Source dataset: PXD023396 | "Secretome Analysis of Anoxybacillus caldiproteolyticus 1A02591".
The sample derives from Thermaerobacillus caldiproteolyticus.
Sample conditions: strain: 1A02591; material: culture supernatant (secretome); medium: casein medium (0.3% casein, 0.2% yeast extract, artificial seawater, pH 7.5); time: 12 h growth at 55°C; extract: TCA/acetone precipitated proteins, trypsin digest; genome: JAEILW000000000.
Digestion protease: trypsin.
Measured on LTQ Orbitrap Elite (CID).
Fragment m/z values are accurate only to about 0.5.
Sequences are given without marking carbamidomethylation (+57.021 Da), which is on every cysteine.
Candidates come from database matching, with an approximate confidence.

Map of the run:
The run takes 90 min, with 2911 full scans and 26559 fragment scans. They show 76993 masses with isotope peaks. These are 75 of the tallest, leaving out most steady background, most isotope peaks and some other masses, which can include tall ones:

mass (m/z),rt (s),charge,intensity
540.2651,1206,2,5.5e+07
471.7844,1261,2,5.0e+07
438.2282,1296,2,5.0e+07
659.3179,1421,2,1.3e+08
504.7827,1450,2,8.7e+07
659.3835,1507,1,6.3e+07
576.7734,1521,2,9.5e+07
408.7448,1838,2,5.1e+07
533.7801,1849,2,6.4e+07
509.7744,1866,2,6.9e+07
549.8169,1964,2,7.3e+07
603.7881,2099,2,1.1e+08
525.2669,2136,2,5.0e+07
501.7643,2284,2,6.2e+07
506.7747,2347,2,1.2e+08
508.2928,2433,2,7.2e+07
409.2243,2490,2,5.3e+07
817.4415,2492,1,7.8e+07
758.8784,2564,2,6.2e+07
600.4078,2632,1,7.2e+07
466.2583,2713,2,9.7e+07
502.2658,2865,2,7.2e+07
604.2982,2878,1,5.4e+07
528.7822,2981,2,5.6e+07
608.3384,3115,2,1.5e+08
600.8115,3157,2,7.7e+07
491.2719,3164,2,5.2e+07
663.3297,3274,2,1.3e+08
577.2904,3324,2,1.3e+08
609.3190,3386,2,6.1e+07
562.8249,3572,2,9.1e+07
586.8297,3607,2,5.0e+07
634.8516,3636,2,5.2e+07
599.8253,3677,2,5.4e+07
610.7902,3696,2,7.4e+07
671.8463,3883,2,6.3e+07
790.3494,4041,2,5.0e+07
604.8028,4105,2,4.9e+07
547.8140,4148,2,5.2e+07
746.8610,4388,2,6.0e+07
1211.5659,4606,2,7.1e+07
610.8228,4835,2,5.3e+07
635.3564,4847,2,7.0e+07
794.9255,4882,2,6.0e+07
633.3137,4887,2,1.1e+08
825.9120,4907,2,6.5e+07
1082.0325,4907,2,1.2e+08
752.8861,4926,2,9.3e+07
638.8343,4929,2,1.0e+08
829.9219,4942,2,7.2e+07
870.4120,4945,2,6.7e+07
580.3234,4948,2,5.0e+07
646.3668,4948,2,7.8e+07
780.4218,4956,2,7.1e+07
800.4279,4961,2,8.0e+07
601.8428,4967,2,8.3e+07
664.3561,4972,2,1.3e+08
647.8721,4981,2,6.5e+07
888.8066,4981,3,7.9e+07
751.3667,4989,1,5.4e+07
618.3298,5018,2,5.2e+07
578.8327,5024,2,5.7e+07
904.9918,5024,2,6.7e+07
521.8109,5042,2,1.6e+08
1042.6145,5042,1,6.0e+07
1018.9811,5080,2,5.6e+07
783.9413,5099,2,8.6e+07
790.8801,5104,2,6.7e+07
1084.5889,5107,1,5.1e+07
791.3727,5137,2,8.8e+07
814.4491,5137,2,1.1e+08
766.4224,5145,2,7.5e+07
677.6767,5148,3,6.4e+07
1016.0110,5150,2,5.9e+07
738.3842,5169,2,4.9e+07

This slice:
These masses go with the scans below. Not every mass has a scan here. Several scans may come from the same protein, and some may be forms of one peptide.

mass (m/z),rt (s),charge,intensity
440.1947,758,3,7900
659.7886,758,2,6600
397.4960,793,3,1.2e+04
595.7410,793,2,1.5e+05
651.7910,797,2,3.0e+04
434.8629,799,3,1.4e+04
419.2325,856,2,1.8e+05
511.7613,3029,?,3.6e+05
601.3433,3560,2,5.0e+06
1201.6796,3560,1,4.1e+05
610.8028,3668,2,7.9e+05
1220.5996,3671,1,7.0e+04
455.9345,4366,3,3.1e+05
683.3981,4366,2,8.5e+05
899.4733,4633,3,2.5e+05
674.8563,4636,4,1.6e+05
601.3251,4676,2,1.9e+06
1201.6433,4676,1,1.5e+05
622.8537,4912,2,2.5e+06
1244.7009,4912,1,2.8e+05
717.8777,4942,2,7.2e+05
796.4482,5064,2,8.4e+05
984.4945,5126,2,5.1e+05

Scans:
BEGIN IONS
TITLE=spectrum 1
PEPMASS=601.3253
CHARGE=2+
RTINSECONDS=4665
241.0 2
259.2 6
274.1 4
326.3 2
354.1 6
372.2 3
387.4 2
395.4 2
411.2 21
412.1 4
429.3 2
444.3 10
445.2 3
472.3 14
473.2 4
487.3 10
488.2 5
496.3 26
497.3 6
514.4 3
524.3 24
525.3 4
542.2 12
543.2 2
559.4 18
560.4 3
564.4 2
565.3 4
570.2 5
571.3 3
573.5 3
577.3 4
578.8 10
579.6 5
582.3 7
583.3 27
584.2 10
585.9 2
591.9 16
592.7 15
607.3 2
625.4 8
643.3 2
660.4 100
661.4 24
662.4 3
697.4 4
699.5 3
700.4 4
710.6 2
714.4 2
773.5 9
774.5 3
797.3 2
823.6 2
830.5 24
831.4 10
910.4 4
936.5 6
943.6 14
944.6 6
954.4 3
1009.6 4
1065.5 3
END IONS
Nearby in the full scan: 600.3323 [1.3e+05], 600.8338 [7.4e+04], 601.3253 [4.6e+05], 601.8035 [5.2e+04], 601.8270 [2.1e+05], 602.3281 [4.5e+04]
Candidate: EELGITDGLVR
Confidence in the match: 99%
Protein: Cystathionine gamma-lyase/homocysteine desulfhydrase (HNR31_000332, A0A7W0BXH2, Thermaerobacillus caldiproteolyticus)
What each peak is: 241.0: b2-H2O | 259.2: b2 | 274.1: y2 | 354.1: b3-H2O | 372.2: b3 | 411.2: b4-H2O | 412.1: b4-H2O 13C | 429.3: b4 | 444.3: y4 | 445.2: y4 13C | 472.3: y9^2 | 514.4: a5 | 524.3: b5-H2O | 525.3: b5-H2O 13C | 542.2: b5 | 543.2: b5 13C | 559.4: y5 | 560.4: y5 13C | 625.4: b6-H2O | 660.4: y6 | 661.4: y6 13C | 773.5: y7 | 774.5: y7 13C | 797.3: b8-H2O | 830.5: y8 | 831.4: y8 13C | 910.4: b9-H2O | 943.6: y9 | 944.6: y9 13C | 1009.6: b10-H2O

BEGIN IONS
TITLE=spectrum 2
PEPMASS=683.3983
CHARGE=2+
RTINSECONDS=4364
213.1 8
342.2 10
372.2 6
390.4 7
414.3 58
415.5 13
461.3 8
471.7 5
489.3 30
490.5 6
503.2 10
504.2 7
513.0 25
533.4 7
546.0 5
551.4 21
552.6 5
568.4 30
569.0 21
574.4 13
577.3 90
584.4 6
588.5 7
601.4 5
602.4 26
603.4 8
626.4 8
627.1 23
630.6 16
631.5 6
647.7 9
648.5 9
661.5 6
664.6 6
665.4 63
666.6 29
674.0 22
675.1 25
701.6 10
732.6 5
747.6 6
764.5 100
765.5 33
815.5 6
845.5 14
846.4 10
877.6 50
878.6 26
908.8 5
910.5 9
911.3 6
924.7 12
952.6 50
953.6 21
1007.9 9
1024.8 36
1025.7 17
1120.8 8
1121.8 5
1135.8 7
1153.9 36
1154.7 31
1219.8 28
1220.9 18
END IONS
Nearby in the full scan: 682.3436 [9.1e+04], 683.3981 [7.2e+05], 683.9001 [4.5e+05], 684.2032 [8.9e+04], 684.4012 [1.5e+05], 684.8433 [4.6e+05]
Candidate: IVEFLVNHPAVK
Confidence in the match: 99%
Protein: Cystathionine gamma-lyase/homocysteine desulfhydrase (HNR31_000332, A0A7W0BXH2, Thermaerobacillus caldiproteolyticus)
What each peak is: 342.2: b3 | 414.3: y4 | 415.5: y4 13C | 461.3: a4 | 489.3: b4 | 513.0: y9^2 | 533.4: y5-H2O | 551.4: y5 | 568.4: y10-H2O^2 | 574.4: a5 | 577.3: y10^2 | 584.4: b5-H2O | 602.4: b5 | 603.4: b5 13C | 627.1: y11^2 | 665.4: y6 | 666.6: y6 13C | 701.6: b6 | 747.6: y7-NH3 | 764.5: y7 | 765.5: y7 13C | 815.5: b7 | 877.6: y8 | 878.6: y8 13C | 952.6: b8 | 953.6: b8 13C | 1024.8: y9 | 1025.7: y9 13C | 1135.8: y10-H2O | 1153.9: y10 | 1154.7: y10 13C | 1219.8: b11 | 1220.9: b11 13C

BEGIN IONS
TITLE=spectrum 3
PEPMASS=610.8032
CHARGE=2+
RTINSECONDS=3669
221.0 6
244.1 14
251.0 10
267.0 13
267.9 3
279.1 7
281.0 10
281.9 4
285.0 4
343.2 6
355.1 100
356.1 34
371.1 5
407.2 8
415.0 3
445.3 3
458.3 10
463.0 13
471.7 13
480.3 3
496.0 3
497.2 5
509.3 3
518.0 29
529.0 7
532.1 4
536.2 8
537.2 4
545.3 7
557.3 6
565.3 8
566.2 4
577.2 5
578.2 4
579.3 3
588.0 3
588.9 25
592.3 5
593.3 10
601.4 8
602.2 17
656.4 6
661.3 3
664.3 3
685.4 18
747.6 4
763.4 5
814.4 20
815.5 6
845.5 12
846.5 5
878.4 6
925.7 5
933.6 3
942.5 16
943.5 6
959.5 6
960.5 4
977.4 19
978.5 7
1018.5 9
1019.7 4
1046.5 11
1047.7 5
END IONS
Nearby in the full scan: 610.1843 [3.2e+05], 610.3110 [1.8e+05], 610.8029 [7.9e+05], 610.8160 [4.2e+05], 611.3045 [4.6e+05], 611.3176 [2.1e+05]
Candidate: MFQEAGVDVPK
Confidence in the match: 99%
Protein: Multiple sugar transport system substrate-binding protein (HNR31_001049, A0A7V9Z586, Thermaerobacillus caldiproteolyticus)
What each peak is: 244.1: y2 | 251.0: a2 | 279.1: b2 | 343.2: y3 | 407.2: b3 | 458.3: y4 | 463.0: y9-H2O^2 | 471.7: y9^2 | 536.2: b4 | 537.2: b4 13C | 545.3: y10^2 | 557.3: y5 | 664.3: b6 | 685.4: y7 | 763.4: b7 | 814.4: y8 | 815.5: y8 13C | 878.4: b8 | 942.5: y9 | 943.5: y9 13C | 959.5: b9-H2O | 977.4: b9 | 978.5: b9 13C | 1046.5: a10

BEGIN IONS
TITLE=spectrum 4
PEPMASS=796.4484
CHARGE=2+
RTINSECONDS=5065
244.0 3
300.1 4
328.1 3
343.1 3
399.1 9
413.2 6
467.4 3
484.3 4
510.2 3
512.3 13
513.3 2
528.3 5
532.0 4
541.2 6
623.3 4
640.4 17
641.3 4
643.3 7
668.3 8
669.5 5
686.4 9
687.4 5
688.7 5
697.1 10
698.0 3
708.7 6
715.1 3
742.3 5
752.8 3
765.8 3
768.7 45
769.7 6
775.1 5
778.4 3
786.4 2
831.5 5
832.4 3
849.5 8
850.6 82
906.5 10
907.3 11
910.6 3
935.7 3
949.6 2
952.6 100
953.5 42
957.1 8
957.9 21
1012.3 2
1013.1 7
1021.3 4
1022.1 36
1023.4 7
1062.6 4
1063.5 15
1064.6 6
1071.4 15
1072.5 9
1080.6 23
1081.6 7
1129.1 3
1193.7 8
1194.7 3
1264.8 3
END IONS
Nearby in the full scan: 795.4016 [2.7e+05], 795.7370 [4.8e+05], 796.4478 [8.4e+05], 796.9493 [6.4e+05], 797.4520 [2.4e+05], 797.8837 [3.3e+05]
Candidate: VVEALQPIVDMHLK
Confidence in the match: 99%
Protein: Multiple sugar transport system substrate-binding protein (HNR31_001049, A0A7V9Z586, Thermaerobacillus caldiproteolyticus)
What each peak is: 300.1: a3 | 328.1: b3 | 399.1: b4 | 484.3: a5 | 510.2: y4-H2O | 512.3: b5 | 513.3: b5 13C | 528.3: y4 | 623.3: b6-NH3 | 640.4: b6 | 641.3: b6 13C | 643.3: y5 | 742.3: y6 | 850.6: b8 | 949.6: b9 | 952.6: y8 | 953.5: y8 13C | 1062.6: y9-H2O | 1063.5: y9-NH3 | 1064.6: b10 | 1080.6: y9 | 1081.6: y9 13C | 1193.7: y10 | 1194.7: y10 13C | 1264.8: y11

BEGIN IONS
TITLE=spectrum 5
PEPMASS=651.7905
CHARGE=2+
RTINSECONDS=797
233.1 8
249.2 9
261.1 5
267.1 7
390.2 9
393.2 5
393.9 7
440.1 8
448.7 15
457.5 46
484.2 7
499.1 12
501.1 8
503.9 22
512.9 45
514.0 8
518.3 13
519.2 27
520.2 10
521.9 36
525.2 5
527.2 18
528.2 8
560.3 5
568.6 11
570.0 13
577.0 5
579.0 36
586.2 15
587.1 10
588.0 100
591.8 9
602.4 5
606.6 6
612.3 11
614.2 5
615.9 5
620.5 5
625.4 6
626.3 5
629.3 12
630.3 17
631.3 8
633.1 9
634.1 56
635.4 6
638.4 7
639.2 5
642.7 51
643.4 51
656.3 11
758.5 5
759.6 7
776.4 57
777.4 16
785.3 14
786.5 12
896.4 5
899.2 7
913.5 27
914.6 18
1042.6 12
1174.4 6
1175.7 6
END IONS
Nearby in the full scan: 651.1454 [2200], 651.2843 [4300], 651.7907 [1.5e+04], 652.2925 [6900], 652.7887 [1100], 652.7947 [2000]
Candidate: MEEHEENTRK
Confidence in the match: 99%
Protein: Cystathionine gamma-lyase/homocysteine desulfhydrase (HNR31_000332, A0A7W0BXH2, Thermaerobacillus caldiproteolyticus)
What each peak is: 233.1: a2 | 261.1: b2 | 390.2: b3 | 393.2: b6^2 | 457.5: y7^2 | 512.9: y8-H2O^2 | 518.3: y4 | 521.9: y8^2 | 527.2: b4 | 528.2: b4 13C | 579.0: b9^2 | 629.3: y5-H2O | 630.3: y5-NH3 | 631.3: y5-NH3 13C | 638.4: b5-H2O | 642.7: parent-H2O^2 | 656.3: b5 | 758.5: y6-H2O | 776.4: y6 | 777.4: y6 13C | 785.3: b6 | 896.4: y7-NH3 | 899.2: b7 | 913.5: y7 | 914.6: y7 13C | 1042.6: y8

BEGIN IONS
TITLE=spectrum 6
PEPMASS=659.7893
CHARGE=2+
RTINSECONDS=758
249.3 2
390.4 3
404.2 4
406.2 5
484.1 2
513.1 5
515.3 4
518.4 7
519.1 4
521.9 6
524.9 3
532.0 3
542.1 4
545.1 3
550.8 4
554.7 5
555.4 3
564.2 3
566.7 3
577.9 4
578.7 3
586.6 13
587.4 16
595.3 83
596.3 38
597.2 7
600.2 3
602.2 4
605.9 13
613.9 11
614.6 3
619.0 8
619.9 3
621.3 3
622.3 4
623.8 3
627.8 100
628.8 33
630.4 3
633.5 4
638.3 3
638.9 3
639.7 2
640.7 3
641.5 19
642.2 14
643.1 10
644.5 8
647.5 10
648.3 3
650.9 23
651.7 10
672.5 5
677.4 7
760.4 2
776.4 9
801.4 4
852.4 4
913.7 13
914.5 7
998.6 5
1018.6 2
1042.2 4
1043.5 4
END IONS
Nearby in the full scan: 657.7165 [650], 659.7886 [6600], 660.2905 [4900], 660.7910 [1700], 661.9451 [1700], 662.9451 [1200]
Compared with scan 5, this peptide measures about 16.00 Da heavier. Shared peaks include scan 5's y4, y6 and y7. Moved by the same mass: that scan's b3 to 406.2, b5 to 672.5, b6 to 801.4.
Candidate: M[+15.9949]EEHEENTRK
Confidence in the match: 99%
Protein: Cystathionine gamma-lyase/homocysteine desulfhydrase (HNR31_000332, A0A7W0BXH2, Thermaerobacillus caldiproteolyticus)
What each peak is: 249.3: a2 | 406.2: b3 | 515.3: a4 | 518.4: y4 | 586.6: y9^2 | 630.4: y5-NH3 | 647.5: y5 | 648.3: y5 13C | 650.9: parent-H2O^2 | 672.5: b5 | 776.4: y6 | 801.4: b6 | 913.7: y7 | 914.5: y7 13C

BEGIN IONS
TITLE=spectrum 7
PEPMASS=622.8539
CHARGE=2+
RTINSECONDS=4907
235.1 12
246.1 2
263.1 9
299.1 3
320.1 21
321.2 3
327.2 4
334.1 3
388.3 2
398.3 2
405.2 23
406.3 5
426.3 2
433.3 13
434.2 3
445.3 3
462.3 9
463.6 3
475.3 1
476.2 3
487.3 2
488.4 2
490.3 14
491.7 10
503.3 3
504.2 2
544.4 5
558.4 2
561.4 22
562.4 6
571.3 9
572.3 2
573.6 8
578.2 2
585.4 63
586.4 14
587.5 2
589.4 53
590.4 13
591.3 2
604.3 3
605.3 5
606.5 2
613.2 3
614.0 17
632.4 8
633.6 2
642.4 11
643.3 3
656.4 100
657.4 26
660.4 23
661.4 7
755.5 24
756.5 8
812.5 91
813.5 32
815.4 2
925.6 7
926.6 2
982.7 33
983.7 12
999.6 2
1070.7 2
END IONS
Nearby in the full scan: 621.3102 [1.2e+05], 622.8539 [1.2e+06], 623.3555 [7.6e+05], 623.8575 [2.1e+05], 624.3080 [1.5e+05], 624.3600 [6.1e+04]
Candidate: VYGLGVAPELAR
Confidence in the match: 99%
Protein: Multiple sugar transport system substrate-binding protein (HNR31_001049, A0A7V9Z586, Thermaerobacillus caldiproteolyticus)
What each peak is: 235.1: a2 | 263.1: b2 | 320.1: b3 | 405.2: a4 | 433.3: b4 | 434.2: b4 13C | 462.3: a5 | 488.4: y4 | 490.3: b5 | 491.7: y10^2 | 561.4: a6 | 571.3: b6-H2O | 573.6: y11^2 | 585.4: y5 | 586.4: y5 13C | 589.4: b6 | 590.4: b6 13C | 614.0: parent-H2O^2 | 632.4: a7 | 642.4: b7-H2O | 643.3: b7-H2O 13C | 656.4: y6 | 657.4: y6 13C | 660.4: b7 | 661.4: b7 13C | 755.5: y7 | 756.5: y7 13C | 812.5: y8 | 813.5: y8 13C | 925.6: y9 | 926.6: y9 13C | 982.7: y10 | 983.7: y10 13C | 999.6: b10 | 1070.7: b11

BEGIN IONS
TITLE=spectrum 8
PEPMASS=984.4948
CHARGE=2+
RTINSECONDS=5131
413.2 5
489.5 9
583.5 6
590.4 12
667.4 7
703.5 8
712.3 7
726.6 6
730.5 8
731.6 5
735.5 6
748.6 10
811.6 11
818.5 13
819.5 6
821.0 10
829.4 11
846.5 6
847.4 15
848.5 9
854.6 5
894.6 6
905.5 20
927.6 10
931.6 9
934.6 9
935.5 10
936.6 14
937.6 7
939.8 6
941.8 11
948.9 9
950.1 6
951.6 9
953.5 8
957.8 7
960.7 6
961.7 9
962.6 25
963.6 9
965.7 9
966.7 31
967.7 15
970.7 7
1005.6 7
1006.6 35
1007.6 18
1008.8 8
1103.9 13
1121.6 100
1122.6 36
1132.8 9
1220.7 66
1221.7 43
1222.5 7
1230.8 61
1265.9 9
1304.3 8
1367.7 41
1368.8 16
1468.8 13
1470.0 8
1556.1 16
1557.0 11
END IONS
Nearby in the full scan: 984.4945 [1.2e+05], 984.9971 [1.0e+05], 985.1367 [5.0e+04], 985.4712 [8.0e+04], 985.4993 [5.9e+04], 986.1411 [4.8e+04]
Candidate: LGIESTFVDTSDLTNVEK
Confidence in the match: 99%
Protein: Cystathionine gamma-lyase/homocysteine desulfhydrase (HNR31_000332, A0A7W0BXH2, Thermaerobacillus caldiproteolyticus)
What each peak is: 413.2: b4 | 489.5: y4 | 583.5: b6-H2O | 590.4: y5 | 703.5: y6 | 730.5: b7-H2O | 748.6: b7 | 818.5: y7 | 847.4: b8 | 848.5: b8 13C | 905.5: y8 | 934.6: a9 | 962.6: b9 | 963.6: b9 13C | 1006.6: y9 | 1007.6: y9 13C | 1121.6: y10 | 1122.6: y10 13C | 1220.7: y11 | 1221.7: y11 13C | 1367.7: y12 | 1368.8: y12 13C | 1468.8: y13 | 1470.0: y13 13C

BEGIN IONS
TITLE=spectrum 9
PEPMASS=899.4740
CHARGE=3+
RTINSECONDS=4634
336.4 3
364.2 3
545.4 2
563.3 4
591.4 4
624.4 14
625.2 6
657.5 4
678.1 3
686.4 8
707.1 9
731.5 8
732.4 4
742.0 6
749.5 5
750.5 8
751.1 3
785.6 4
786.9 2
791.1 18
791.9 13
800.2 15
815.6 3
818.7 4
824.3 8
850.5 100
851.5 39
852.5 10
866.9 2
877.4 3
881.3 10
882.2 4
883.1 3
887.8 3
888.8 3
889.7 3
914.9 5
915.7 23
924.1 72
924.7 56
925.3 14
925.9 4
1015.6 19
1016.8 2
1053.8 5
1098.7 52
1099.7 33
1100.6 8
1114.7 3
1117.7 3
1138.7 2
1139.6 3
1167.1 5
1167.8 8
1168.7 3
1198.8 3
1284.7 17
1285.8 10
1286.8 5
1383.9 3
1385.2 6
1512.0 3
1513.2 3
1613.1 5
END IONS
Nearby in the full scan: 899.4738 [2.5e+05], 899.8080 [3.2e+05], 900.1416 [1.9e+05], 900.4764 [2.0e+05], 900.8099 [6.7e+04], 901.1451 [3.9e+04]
Candidate: LIHGGISGDPHTGAVSVPIYQVSTYK
Confidence in the match: 99%
Protein: Cystathionine gamma-lyase/homocysteine desulfhydrase (HNR31_000332, A0A7W0BXH2, Thermaerobacillus caldiproteolyticus)
What each peak is: 336.4: a3 | 364.2: b3 | 591.4: b6 | 657.5: b14^2 | 707.1: b15^2 | 750.5: b16^2 | 791.1: b17-H2O^2 | 800.2: b17^2 | 824.3: y24^3 | 850.5: b9 | 851.5: b9 13C | 924.1: y17^2 | 1053.8: y20^2 | 1098.7: y9 | 1099.7: y9 13C | 1138.7: y22^2 | 1167.1: y23^2 | 1284.7: y11 | 1285.8: y11 13C | 1383.9: y12 | 1512.0: y14 | 1513.2: y14 13C | 1613.1: y15

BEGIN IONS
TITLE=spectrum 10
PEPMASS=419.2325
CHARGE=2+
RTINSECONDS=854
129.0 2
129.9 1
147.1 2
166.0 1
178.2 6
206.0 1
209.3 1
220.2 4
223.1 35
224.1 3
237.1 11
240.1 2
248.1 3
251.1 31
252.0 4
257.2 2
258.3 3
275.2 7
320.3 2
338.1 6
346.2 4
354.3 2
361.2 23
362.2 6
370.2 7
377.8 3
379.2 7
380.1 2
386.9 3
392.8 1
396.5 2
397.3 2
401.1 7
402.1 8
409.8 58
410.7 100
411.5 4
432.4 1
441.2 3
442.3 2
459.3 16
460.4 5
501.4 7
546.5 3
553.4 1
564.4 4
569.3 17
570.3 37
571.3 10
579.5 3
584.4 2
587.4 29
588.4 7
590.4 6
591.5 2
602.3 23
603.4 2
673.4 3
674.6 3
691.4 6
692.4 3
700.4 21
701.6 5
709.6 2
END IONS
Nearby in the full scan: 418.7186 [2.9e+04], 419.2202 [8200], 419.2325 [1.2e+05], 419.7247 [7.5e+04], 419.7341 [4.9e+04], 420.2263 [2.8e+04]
Candidate: HIQPNTK
Confidence in the match: 99%
Protein: Cystathionine gamma-lyase/homocysteine desulfhydrase (HNR31_000332, A0A7W0BXH2, Thermaerobacillus caldiproteolyticus)
What each peak is: 147.1: y1 | 223.1: a2 | 248.1: y2 | 251.1: b2 | 361.2: b3-H2O | 379.2: b3 | 380.1: b3 13C | 410.7: parent-H2O^2 | 441.2: y4-H2O | 459.3: y4 | 460.4: y4 13C | 569.3: y5-H2O | 570.3: y5-NH3 | 571.3: y5-NH3 13C | 587.4: y5 | 588.4: y5 13C | 590.4: b5 | 591.5: b5 13C | 673.4: b6-H2O | 691.4: b6 | 692.4: b6 13C | 700.4: y6 | 701.6: y6 13C

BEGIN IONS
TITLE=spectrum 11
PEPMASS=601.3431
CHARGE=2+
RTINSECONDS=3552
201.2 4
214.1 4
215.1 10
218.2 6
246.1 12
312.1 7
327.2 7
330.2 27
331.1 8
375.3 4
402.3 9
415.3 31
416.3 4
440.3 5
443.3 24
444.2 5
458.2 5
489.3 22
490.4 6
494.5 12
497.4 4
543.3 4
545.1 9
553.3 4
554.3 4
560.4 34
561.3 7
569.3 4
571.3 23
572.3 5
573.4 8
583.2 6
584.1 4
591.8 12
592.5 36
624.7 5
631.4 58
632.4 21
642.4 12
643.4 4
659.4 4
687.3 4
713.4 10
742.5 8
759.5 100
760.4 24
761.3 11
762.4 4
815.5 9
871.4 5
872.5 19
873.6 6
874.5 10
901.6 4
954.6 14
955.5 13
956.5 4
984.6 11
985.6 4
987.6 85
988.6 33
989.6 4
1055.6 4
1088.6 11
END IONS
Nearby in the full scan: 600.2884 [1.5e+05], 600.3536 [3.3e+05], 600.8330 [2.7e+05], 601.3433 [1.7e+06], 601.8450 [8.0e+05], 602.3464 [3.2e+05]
Candidate: ITDIQAASAIAK
Confidence in the match: 99%
Protein: Cystathionine gamma-lyase/homocysteine desulfhydrase (HNR31_000332, A0A7W0BXH2, Thermaerobacillus caldiproteolyticus)
What each peak is: 201.2: y2-NH3 | 215.1: b2 | 218.2: y2 | 312.1: b3-H2O | 330.2: b3 | 402.3: y4 | 415.3: a4 | 443.3: b4 | 444.2: b4 13C | 489.3: y5 | 490.4: y5 13C | 494.5: y10^2 | 545.1: y11^2 | 553.3: b5-H2O | 560.4: y6 | 561.3: y6 13C | 571.3: b5 | 572.3: b5 13C | 592.5: parent-H2O^2 | 631.4: y7 | 632.4: y7 13C | 642.4: b6 | 643.4: b6 13C | 713.4: b7 | 742.5: y8-NH3 | 759.5: y8 | 760.4: y8 13C | 871.4: b9 | 872.5: y9 | 873.6: y9 13C | 984.6: b10 | 985.6: b10 13C | 987.6: y10 | 988.6: y10 13C | 1055.6: b11 | 1088.6: y11

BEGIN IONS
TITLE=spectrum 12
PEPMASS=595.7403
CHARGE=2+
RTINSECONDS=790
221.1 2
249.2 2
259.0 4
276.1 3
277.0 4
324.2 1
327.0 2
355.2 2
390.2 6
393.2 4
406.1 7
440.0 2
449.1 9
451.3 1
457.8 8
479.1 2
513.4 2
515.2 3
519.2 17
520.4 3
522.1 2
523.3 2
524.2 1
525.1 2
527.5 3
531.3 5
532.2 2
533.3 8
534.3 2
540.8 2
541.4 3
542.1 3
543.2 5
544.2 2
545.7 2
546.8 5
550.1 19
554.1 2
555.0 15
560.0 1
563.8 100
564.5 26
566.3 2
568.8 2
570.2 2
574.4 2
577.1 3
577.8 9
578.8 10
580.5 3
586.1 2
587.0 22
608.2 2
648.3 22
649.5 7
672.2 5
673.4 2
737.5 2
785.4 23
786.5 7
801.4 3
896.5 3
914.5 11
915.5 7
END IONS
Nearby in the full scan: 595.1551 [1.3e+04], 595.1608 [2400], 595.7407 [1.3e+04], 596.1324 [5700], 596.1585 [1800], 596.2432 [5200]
Relative to scan 6, this peptide measures about 128.10 Da lighter. Shared peaks include that scan's b3 and b5. Moved by the same mass: that scan's y4 to 390.2 (y3 here), y5 to 519.2 (y4 here), y6 to 648.3 (y5 here), y7 to 785.4 (y6 here).
Candidate: M[+15.9949]EEHEENTR
Confidence in the match: 99%
Protein: Cystathionine gamma-lyase/homocysteine desulfhydrase (HNR31_000332, A0A7W0BXH2, Thermaerobacillus caldiproteolyticus)
What each peak is: 249.2: a2 | 259.0: b2-H2O | 276.1: y2 | 277.0: b2 | 390.2: y3 | 393.2: y6^2 | 406.1: b3 | 457.8: y7^2 | 515.2: a4 | 519.2: y4 | 520.4: y4 13C | 543.2: b4 | 544.2: b4 13C | 587.0: parent-H2O^2 | 648.3: y5 | 649.5: y5 13C | 672.2: b5 | 673.4: b5 13C | 785.4: y6 | 786.5: y6 13C | 896.5: y7-H2O | 914.5: y7 | 915.5: y7 13C

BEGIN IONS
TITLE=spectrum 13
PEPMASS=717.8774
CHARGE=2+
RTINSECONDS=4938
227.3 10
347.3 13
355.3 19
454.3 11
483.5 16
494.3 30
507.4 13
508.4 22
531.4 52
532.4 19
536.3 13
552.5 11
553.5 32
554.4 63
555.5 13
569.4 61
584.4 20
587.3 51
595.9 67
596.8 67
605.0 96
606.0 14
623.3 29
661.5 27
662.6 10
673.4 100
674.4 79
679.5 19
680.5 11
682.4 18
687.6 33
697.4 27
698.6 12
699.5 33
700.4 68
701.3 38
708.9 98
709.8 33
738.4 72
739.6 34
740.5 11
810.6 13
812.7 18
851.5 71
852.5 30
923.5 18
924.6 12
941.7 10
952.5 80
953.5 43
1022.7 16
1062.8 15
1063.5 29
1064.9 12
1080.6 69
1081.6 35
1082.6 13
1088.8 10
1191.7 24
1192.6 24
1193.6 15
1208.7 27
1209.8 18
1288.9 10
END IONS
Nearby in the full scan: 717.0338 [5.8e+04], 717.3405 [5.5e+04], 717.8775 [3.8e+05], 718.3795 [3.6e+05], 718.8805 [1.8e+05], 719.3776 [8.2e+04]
Candidate: LLQQTLDEFEAK
Confidence in the match: 99%
Protein: Multiple sugar transport system substrate-binding protein (HNR31_001049, A0A7V9Z586, Thermaerobacillus caldiproteolyticus)
What each peak is: 227.3: b2 | 347.3: y3 | 355.3: b3 | 483.5: b4 | 494.3: y4 | 584.4: b5 | 605.0: y10^2 | 623.3: y5 | 661.5: y11^2 | 679.5: b6-H2O | 680.5: b6-H2O 13C | 697.4: b6 | 698.6: b6 13C | 708.9: parent-H2O^2 | 738.4: y6 | 739.6: y6 13C | 851.5: y7 | 852.5: y7 13C | 923.5: b8-H2O | 924.6: b8-H2O 13C | 941.7: b8 | 952.5: y8 | 953.5: y8 13C | 1063.5: y9-NH3 | 1080.6: y9 | 1081.6: y9 13C | 1208.7: y10 | 1209.8: y10 13C

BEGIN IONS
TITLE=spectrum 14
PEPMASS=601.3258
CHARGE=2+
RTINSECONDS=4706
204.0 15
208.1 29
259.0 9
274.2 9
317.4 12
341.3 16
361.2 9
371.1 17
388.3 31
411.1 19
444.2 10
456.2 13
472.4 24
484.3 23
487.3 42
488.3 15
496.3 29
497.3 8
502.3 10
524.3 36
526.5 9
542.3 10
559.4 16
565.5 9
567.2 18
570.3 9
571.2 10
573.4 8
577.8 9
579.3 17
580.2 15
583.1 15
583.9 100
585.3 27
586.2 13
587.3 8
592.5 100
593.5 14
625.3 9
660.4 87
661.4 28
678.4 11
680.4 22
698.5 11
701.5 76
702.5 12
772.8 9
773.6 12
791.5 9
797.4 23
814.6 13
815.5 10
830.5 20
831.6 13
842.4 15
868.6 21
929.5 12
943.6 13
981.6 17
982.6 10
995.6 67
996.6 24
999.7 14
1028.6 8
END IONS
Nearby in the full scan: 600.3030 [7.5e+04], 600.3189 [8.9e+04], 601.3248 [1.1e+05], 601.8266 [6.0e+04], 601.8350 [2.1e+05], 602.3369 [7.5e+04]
The same precursor as scan 1. Shared peaks include scan 1's y2, y4, y5, y6, y7, y8, y9 and y9^2.
Candidate: EELGITDGLVR
Confidence in the match: 99%
Protein: Cystathionine gamma-lyase/homocysteine desulfhydrase (HNR31_000332, A0A7W0BXH2, Thermaerobacillus caldiproteolyticus)
What each peak is: 259.0: b2 | 274.2: y2 | 411.1: b4-H2O | 444.2: y4 | 472.4: y9^2 | 524.3: b5-H2O | 542.3: b5 | 559.4: y5 | 592.5: parent-H2O^2 | 625.3: b6-H2O | 660.4: y6 | 661.4: y6 13C | 773.6: y7 | 797.4: b8-H2O | 830.5: y8 | 831.6: y8 13C | 943.6: y9

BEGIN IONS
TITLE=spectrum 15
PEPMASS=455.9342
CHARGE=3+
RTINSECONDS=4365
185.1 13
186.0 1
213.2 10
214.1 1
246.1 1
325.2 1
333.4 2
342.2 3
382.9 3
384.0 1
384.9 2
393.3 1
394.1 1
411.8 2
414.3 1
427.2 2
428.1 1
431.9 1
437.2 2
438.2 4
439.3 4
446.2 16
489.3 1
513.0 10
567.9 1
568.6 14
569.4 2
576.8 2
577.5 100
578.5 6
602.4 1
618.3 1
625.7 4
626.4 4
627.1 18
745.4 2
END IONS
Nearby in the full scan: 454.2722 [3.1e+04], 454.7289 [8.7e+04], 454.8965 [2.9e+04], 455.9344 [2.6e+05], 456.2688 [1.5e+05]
Same neutral mass as scan 2, in a different charge state and at about the same time. Recurring here: that scan's y9^2, y10^2 and y11^2.
Candidate: IVEFLVNHPAVK
Confidence in the match: 99%
Protein: Cystathionine gamma-lyase/homocysteine desulfhydrase (HNR31_000332, A0A7W0BXH2, Thermaerobacillus caldiproteolyticus)
What each peak is: 185.1: a2 | 213.2: b2 | 382.9: y7^2 | 439.3: y8^2 | 513.0: y9^2 | 568.6: y10-H2O^2 | 577.5: y10^2 | 627.1: y11^2

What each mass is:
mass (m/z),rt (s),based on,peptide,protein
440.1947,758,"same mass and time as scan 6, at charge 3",M[+15.9949]EEHEENTRK,Cystathionine gamma-lyase/homocysteine desulfhydrase (A0A7W0BXH2)
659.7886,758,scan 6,M[+15.9949]EEHEENTRK,Cystathionine gamma-lyase/homocysteine desulfhydrase (A0A7W0BXH2)
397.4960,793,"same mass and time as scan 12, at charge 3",M[+15.9949]EEHEENTR,Cystathionine gamma-lyase/homocysteine desulfhydrase (A0A7W0BXH2)
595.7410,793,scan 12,M[+15.9949]EEHEENTR,Cystathionine gamma-lyase/homocysteine desulfhydrase (A0A7W0BXH2)
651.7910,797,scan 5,MEEHEENTRK,Cystathionine gamma-lyase/homocysteine desulfhydrase (A0A7W0BXH2)
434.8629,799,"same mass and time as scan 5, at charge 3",MEEHEENTRK,Cystathionine gamma-lyase/homocysteine desulfhydrase (A0A7W0BXH2)
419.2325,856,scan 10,HIQPNTK,Cystathionine gamma-lyase/homocysteine desulfhydrase (A0A7W0BXH2)
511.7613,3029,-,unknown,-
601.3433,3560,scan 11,ITDIQAASAIAK,Cystathionine gamma-lyase/homocysteine desulfhydrase (A0A7W0BXH2)
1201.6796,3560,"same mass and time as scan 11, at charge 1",ITDIQAASAIAK,Cystathionine gamma-lyase/homocysteine desulfhydrase (A0A7W0BXH2)
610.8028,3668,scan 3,MFQEAGVDVPK,Multiple sugar transport system substrate-binding protein (A0A7V9Z586)
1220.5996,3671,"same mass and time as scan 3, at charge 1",MFQEAGVDVPK,Multiple sugar transport system substrate-binding protein (A0A7V9Z586)
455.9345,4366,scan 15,IVEFLVNHPAVK,Cystathionine gamma-lyase/homocysteine desulfhydrase (A0A7W0BXH2)
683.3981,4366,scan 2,IVEFLVNHPAVK,Cystathionine gamma-lyase/homocysteine desulfhydrase (A0A7W0BXH2)
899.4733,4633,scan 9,LIHGGISGDPHTGAVSVPIYQVSTYK,Cystathionine gamma-lyase/homocysteine desulfhydrase (A0A7W0BXH2)
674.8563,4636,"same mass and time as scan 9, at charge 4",LIHGGISGDPHTGAVSVPIYQVSTYK,Cystathionine gamma-lyase/homocysteine desulfhydrase (A0A7W0BXH2)
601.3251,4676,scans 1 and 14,EELGITDGLVR,Cystathionine gamma-lyase/homocysteine desulfhydrase (A0A7W0BXH2)
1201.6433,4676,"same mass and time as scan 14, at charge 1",EELGITDGLVR,Cystathionine gamma-lyase/homocysteine desulfhydrase (A0A7W0BXH2)
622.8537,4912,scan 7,VYGLGVAPELAR,Multiple sugar transport system substrate-binding protein (A0A7V9Z586)
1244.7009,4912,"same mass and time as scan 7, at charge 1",VYGLGVAPELAR,Multiple sugar transport system substrate-binding protein (A0A7V9Z586)
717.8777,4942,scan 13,LLQQTLDEFEAK,Multiple sugar transport system substrate-binding protein (A0A7V9Z586)
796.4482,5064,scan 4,VVEALQPIVDMHLK,Multiple sugar transport system substrate-binding protein (A0A7V9Z586)
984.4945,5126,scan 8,LGIESTFVDTSDLTNVEK,Cystathionine gamma-lyase/homocysteine desulfhydrase (A0A7W0BXH2)

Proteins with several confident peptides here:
- Scans 1, 2, 5, 6, 8, 9, 10, 11, 12, 14 and 15: 8 peptides of Cystathionine gamma-lyase/homocysteine desulfhydrase (HNR31_000332, A0A7W0BXH2, Thermaerobacillus caldiproteolyticus). These scans cover residues 7-32, 112-136, 150-161, 249-270 and 347-357 of its 377 residues.
- Scans 3, 4, 7 and 13: 4 peptides of Multiple sugar transport system substrate-binding protein (HNR31_001049, A0A7V9Z586, Thermaerobacillus caldiproteolyticus). These scans cover residues 60-71, 168-178, 196-207 and 232-245 of its 423 residues.